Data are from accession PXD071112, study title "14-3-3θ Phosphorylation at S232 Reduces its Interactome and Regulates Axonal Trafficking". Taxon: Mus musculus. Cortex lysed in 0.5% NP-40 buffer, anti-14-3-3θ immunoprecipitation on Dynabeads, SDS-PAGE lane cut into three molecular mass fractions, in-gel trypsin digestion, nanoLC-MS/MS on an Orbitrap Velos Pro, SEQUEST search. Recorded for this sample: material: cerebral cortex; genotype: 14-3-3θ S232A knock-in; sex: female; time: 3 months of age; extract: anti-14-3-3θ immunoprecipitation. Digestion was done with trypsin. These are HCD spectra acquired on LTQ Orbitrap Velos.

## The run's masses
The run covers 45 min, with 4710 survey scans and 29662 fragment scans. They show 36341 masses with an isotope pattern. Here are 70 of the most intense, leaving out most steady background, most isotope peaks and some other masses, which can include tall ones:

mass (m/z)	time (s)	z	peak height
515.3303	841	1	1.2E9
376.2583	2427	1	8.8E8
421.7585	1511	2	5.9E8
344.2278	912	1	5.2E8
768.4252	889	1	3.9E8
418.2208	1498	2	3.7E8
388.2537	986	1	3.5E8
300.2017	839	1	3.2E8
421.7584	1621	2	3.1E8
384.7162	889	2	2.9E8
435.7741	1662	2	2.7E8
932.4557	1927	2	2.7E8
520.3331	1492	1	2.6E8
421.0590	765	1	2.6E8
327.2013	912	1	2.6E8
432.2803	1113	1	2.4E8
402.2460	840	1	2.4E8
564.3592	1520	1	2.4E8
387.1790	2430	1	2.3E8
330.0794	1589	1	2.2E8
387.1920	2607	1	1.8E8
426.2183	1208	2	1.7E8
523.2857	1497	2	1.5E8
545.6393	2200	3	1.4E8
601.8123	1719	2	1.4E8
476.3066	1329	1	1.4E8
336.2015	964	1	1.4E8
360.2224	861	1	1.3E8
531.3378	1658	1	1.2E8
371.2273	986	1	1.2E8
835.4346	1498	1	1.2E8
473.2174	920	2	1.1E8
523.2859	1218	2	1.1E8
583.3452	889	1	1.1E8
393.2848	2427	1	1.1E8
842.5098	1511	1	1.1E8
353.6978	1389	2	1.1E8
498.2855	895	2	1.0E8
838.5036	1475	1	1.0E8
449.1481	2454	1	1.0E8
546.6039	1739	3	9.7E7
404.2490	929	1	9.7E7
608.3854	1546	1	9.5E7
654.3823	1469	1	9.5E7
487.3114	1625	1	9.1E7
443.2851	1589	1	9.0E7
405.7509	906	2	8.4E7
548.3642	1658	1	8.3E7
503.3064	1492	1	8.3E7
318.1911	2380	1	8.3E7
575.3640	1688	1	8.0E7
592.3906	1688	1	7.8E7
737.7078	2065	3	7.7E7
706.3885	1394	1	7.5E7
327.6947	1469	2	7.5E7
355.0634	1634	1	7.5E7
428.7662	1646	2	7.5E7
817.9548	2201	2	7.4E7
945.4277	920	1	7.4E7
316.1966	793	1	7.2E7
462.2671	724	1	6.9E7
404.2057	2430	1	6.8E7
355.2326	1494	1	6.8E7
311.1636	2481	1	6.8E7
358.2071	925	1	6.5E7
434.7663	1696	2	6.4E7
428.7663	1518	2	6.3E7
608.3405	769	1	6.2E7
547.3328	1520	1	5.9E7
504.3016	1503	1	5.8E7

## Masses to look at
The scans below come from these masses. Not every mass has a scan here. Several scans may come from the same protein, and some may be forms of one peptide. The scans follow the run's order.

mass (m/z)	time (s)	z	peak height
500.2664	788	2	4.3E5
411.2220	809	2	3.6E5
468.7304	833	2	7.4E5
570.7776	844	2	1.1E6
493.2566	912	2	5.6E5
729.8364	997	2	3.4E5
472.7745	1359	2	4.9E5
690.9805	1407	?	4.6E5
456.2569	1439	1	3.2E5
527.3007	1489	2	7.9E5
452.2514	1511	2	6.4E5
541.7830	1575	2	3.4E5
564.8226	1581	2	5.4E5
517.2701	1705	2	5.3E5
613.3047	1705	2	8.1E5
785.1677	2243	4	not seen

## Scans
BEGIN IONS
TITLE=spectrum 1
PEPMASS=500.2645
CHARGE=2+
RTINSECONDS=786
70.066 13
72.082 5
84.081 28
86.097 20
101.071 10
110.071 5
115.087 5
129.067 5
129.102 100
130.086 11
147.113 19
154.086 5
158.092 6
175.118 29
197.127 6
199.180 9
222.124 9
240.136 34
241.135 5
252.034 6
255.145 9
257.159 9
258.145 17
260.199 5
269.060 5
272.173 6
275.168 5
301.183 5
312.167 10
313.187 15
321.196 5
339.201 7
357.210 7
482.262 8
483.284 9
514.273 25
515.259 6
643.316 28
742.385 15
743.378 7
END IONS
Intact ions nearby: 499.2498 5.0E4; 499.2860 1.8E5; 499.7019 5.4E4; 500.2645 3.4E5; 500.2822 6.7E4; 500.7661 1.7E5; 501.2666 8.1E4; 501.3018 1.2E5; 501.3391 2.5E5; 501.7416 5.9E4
Peptide call: EKVEGGAGPR [high, 99%]
Matched peaks: 70.066 is immonium P; 72.082 is immonium V; 84.081 is immonium K-NH3; 158.092 is y1-NH3; 175.118 is y1; 240.136 is b2-H2O; 255.145 is y2-NH3; 258.145 is b2; 272.173 is y2; 312.167 is y3-NH3; 339.201 is b3-H2O; 357.210 is b3; 514.273 is y6; 643.316 is y7; 742.385 is y8

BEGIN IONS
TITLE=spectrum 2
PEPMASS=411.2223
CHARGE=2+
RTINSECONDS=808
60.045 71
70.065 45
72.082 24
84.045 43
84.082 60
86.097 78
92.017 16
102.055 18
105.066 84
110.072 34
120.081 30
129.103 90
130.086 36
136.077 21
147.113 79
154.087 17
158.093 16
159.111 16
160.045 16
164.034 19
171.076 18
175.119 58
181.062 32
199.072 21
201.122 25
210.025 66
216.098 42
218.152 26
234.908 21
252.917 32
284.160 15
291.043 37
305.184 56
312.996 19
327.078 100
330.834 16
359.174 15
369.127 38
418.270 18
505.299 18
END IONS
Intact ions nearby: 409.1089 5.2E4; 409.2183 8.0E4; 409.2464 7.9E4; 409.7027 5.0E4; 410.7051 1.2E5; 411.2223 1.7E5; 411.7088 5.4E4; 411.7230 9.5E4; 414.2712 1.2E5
Peptide call: SQTSLSAK [high, 99%]
Matched peaks: 60.045 is a1; 84.045 is immonium Q-NH3; 84.082 is immonium K-NH3; 86.097 is immonium L/I; 129.103 is y1-H2O; 130.086 is y1-NH3; 147.113 is y1; 199.072 is b2-NH3; 201.122 is y2-NH3; 216.098 is b2; 218.152 is y2; 305.184 is y3; 418.270 is y4; 505.299 is y5

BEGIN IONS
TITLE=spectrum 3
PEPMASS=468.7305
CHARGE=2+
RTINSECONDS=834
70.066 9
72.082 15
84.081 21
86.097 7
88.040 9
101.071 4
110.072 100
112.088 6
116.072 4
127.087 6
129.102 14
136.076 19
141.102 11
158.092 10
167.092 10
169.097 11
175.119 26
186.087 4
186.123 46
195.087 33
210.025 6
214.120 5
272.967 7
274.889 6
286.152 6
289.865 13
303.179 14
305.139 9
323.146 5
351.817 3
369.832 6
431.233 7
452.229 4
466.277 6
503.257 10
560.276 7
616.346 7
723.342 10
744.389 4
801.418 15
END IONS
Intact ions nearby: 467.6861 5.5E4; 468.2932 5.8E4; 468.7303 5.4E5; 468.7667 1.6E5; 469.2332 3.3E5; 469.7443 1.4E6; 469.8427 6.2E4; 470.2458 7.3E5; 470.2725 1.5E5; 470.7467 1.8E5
Peptide call: NVYEQQR [high, 98%]
Matched peaks: 72.082 is immonium V; 101.071 is immonium Q; 112.088 is immonium R-NH3; 136.076 is immonium Y; 158.092 is y1-NH3; 175.119 is y1; 186.123 is a2; 214.120 is b2; 286.152 is y2-NH3; 303.179 is y2; 431.233 is y3; 560.276 is y4; 723.342 is y5

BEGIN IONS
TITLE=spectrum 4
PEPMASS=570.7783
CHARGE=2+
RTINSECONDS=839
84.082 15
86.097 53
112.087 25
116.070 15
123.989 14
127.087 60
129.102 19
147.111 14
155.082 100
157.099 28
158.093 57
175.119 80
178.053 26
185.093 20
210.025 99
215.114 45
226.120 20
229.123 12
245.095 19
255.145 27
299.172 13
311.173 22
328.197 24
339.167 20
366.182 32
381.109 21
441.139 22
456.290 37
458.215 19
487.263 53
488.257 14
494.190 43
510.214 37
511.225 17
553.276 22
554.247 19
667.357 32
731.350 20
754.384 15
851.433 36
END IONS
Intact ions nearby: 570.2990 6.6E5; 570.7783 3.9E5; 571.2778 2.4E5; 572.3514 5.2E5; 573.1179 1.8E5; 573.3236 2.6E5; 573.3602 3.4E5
Peptide call: GPAPSPM[Oxidation]PQSR [high, 99%]
Matched peaks: 112.087 is immonium R-NH3; 127.087 is a2; 155.082 is b2; 158.093 is y1-NH3; 175.119 is y1; 226.120 is b3; 366.182 is y6(2+); 458.215 is y8(2+); 487.263 is y4; 667.357 is y6-CH4SO; 731.350 is y6; 754.384 is y7-CH4SO; 851.433 is y8-CH4SO

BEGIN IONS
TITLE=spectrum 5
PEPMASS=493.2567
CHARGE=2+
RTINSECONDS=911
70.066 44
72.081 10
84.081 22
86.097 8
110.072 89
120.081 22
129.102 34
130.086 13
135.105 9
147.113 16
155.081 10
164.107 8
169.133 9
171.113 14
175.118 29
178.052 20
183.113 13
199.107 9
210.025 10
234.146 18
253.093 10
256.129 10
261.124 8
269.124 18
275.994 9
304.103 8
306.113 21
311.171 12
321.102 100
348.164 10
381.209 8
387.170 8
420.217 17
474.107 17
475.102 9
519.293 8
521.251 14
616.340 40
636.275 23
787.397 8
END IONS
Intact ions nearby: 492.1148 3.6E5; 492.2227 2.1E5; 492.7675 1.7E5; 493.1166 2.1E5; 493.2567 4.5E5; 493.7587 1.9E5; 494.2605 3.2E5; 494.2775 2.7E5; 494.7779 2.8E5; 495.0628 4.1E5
Peptide call: TPGNPVSSAR [high, 99%]
Matched peaks: 70.066 is immonium P; 72.081 is immonium V; 171.113 is a2; 175.118 is y1; 199.107 is b2; 256.129 is b3; 269.124 is int(PGN); 311.171 is int(NPV); 420.217 is y4; 519.293 is y5; 616.340 is y6; 787.397 is y8

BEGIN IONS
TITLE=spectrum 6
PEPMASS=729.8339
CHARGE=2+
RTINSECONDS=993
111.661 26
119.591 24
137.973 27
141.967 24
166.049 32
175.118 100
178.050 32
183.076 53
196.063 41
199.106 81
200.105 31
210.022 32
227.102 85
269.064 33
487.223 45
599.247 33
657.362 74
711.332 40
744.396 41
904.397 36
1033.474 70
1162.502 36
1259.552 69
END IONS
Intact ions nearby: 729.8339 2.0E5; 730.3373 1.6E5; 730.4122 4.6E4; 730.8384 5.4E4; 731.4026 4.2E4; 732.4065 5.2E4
Peptide call: AQPEEC[Carbamidomethyl]SPSGLQR [high, 99%]
Matched peaks: 175.118 is y1; 183.076 is b2-NH3; 199.106 is int(PE-CO); 200.105 is b2; 227.102 is int(PE); 657.362 is y6; 744.396 is y7; 1033.474 is y9; 1162.502 is y10; 1259.552 is y11

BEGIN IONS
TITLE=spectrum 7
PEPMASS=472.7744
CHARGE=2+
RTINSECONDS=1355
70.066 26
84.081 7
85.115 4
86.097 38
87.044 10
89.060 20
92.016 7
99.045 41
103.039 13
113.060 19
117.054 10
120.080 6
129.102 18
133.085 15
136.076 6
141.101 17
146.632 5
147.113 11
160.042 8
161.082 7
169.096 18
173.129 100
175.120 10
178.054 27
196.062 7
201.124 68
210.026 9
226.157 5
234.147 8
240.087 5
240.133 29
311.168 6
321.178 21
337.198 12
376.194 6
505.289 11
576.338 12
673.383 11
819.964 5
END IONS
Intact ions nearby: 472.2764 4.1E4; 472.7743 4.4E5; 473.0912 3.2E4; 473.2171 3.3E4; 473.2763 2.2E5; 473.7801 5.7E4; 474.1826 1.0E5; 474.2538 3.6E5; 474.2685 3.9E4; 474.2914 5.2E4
Peptide call: SLAPAAISSK [high, 99%]
Matched peaks: 70.066 is immonium P; 84.081 is immonium K-NH3; 86.097 is immonium L/I; 129.102 is y1-H2O; 141.101 is int(AP-CO); 147.113 is y1; 169.096 is int(AP); 173.129 is a2; 201.124 is b2; 234.147 is y2; 240.133 is int(APA); 321.178 is y3; 337.198 is y7(2+); 505.289 is y5; 576.338 is y6; 673.383 is y7

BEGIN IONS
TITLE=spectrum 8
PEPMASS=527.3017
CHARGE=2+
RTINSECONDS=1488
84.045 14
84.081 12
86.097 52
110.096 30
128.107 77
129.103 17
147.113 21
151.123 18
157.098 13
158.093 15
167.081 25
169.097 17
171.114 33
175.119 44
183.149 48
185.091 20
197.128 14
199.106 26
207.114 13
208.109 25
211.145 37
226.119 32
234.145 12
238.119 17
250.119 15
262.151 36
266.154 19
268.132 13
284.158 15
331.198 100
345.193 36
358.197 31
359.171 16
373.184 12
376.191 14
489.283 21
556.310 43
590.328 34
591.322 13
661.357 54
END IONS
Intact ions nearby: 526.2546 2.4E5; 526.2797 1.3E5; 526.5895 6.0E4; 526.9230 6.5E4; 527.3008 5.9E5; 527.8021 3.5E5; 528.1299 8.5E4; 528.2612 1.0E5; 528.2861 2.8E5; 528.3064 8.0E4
Peptide call: TPSVLPQPSK [high, 99%]
Matched peaks: 84.045 is immonium Q-NH3; 84.081 is immonium K-NH3; 86.097 is immonium L/I; 129.103 is y1-H2O; 147.113 is y1; 171.114 is a2; 199.106 is b2; 234.145 is y2; 268.132 is b3-H2O; 284.158 is int(PSV); 331.198 is y3; 556.310 is y5

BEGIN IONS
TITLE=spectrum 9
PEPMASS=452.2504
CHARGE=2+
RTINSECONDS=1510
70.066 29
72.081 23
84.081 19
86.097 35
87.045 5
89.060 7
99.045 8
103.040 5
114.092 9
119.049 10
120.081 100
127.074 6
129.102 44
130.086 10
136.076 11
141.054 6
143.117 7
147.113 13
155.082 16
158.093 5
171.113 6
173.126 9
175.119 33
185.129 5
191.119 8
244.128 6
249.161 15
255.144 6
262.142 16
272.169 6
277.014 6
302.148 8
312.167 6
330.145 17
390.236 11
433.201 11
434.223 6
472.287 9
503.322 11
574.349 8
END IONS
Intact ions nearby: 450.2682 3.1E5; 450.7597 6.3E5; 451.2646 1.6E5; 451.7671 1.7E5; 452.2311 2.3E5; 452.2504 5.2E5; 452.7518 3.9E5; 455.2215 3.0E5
Peptide call: [Gln->pyro-Glu]-QAFALKDK [high, 99%]
Matched peaks: 84.081 is immonium K-NH3; 86.097 is immonium L/I; 120.081 is immonium F; 129.102 is y1-H2O; 130.086 is y1-NH3; 147.113 is y1; 155.082 is a2; 185.129 is int(AL); 244.128 is y2-H2O; 262.142 is y2; 302.148 is a3; 330.145 is b3; 390.236 is y3; 503.322 is y4; 574.349 is y5

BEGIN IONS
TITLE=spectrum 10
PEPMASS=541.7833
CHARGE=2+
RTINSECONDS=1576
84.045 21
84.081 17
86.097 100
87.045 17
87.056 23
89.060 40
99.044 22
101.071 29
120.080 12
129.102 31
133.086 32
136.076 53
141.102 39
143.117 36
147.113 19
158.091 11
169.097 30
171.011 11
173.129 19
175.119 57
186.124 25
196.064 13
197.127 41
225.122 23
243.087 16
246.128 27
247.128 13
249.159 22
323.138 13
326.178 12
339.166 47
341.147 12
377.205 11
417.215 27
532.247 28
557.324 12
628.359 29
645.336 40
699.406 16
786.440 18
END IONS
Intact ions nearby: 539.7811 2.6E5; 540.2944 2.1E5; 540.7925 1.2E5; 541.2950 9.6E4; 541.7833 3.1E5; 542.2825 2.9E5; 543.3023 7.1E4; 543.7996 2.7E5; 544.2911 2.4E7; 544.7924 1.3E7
Peptide call: [Gln->pyro-Glu]-QLNVIDNQR [high, 99%]
Matched peaks: 84.045 is a1; 86.097 is immonium L/I; 87.056 is immonium N; 101.071 is immonium Q; 158.091 is y1-NH3; 175.119 is y1; 197.127 is a2; 225.122 is b2; 339.166 is b3; 417.215 is y3; 532.247 is y4; 645.336 is y5

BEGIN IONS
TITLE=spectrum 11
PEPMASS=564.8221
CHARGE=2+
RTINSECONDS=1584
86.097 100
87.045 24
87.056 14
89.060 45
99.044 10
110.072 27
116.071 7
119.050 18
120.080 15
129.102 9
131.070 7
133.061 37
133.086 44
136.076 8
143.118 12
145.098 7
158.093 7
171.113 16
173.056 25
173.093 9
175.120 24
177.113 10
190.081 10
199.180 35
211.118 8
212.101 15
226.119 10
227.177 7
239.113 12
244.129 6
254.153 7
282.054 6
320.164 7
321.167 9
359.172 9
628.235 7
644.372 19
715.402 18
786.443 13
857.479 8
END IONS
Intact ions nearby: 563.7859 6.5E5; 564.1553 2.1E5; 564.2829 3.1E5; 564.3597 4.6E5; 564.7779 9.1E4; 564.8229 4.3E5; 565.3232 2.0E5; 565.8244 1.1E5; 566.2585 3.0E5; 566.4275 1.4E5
Peptide call: VATAAAGLAVER [high, 99%]
Matched peaks: 86.097 is immonium L/I; 143.118 is a2; 158.093 is y1-NH3; 171.113 is b2; 175.120 is y1; 226.119 is int(ATA-H2O); 244.129 is int(ATA); 254.153 is b3-H2O; 644.372 is y6; 715.402 is y7; 786.443 is y8; 857.479 is y9

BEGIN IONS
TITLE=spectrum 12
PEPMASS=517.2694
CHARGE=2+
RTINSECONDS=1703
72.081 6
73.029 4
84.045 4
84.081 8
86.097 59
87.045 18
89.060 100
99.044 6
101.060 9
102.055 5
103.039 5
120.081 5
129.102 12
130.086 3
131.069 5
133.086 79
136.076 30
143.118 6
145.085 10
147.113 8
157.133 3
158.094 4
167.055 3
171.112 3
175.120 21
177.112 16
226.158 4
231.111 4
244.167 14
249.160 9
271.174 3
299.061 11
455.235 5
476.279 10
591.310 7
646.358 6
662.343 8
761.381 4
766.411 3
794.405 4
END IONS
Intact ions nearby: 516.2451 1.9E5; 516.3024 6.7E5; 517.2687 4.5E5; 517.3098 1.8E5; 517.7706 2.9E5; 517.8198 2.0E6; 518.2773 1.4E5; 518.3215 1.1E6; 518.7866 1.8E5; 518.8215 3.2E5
Peptide call: [Gln->pyro-Glu]-QFIADSTLR [high, 99%]
Matched peaks: 84.045 is a1; 86.097 is immonium L/I; 120.081 is immonium F; 158.094 is y1-NH3; 175.120 is y1; 231.111 is a2; 271.174 is y2-NH3; 476.279 is y4; 591.310 is y5; 662.343 is y6

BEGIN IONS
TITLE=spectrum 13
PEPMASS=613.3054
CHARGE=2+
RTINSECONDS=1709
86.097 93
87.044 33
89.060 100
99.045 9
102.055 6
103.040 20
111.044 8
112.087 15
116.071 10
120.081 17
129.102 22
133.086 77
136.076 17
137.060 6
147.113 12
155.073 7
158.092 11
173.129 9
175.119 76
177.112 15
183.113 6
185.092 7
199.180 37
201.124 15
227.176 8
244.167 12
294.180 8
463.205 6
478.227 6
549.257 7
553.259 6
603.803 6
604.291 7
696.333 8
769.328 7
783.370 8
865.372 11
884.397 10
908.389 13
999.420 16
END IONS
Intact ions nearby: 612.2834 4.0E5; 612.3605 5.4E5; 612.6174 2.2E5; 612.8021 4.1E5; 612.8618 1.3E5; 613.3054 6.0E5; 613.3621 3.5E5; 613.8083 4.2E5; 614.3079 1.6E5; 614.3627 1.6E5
Peptide call: LLDTSFASSER [high, 99%]
Matched peaks: 86.097 is immonium L/I; 102.055 is immonium E; 112.087 is immonium R-NH3; 120.081 is immonium F; 158.092 is y1-NH3; 175.119 is y1; 199.180 is a2; 227.176 is b2; 478.227 is y4; 549.257 is y5; 604.291 is precursor-H2O(2+); 696.333 is y6; 783.370 is y7; 884.397 is y8; 999.420 is y9

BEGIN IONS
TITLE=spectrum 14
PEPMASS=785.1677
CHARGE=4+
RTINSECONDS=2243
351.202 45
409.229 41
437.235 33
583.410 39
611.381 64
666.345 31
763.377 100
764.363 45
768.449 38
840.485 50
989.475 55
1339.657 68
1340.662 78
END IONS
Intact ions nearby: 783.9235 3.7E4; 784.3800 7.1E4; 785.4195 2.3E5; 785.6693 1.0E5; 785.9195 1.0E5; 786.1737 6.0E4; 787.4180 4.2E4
Peptide call: RDILITQM[Oxidation]GTAQGVGLKPGPVPEPGAEPHR [low, 60%] or something unlisted [low, 40%]
Matched peaks: 409.229 is y3; 611.381 is b5; 763.377 is y7; 840.485 is b7; 989.475 is y9; 1339.657 is y13; 1340.662 is y13 iso1

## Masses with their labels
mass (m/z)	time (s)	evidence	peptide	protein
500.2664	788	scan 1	EKVEGGAGPR	Madd
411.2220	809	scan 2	SQTSLSAK	Bltp3b
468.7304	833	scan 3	NVYEQQR	Bsn
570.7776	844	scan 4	GPAPSPM[Oxidation]PQSR	Sptbn2
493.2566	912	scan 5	TPGNPVSSAR	Clasp2
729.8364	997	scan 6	AQPEEC[Carbamidomethyl]SPSGLQR	Kcnh7
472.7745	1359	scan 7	SLAPAAISSK	Bsn
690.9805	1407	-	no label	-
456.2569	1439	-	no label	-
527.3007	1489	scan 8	TPSVLPQPSK	Bltp3b
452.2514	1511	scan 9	[Gln->pyro-Glu]-QAFALKDK	Slc25a12
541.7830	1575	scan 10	[Gln->pyro-Glu]-QLNVIDNQR	Rapgef4
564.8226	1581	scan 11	VATAAAGLAVER	Syt7
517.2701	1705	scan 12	[Gln->pyro-Glu]-QFIADSTLR	Bsn
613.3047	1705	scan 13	LLDTSFASSER	Bsn
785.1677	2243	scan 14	RDILITQM[Oxidation]GTAQGVGLKPGPVPEPGAEPHR (uncertain)	Bsn, if the peptide is right

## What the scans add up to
- Scans 2 and 8: 2 peptides of Bridge-like lipid transfer protein family member 3B (Bltp3b, A2RSJ4). These scans cover residues 441-450 and 1077-1084 of its 1457 residues.
- Scans 3, 7, 12 and 13: 4 peptides of Protein bassoon (Bsn, O88737). These scans cover residues 2815-2825, 2836-2844, 3356-3365 and 3424-3430 of its 3942 residues. Scan 14 may belong here too.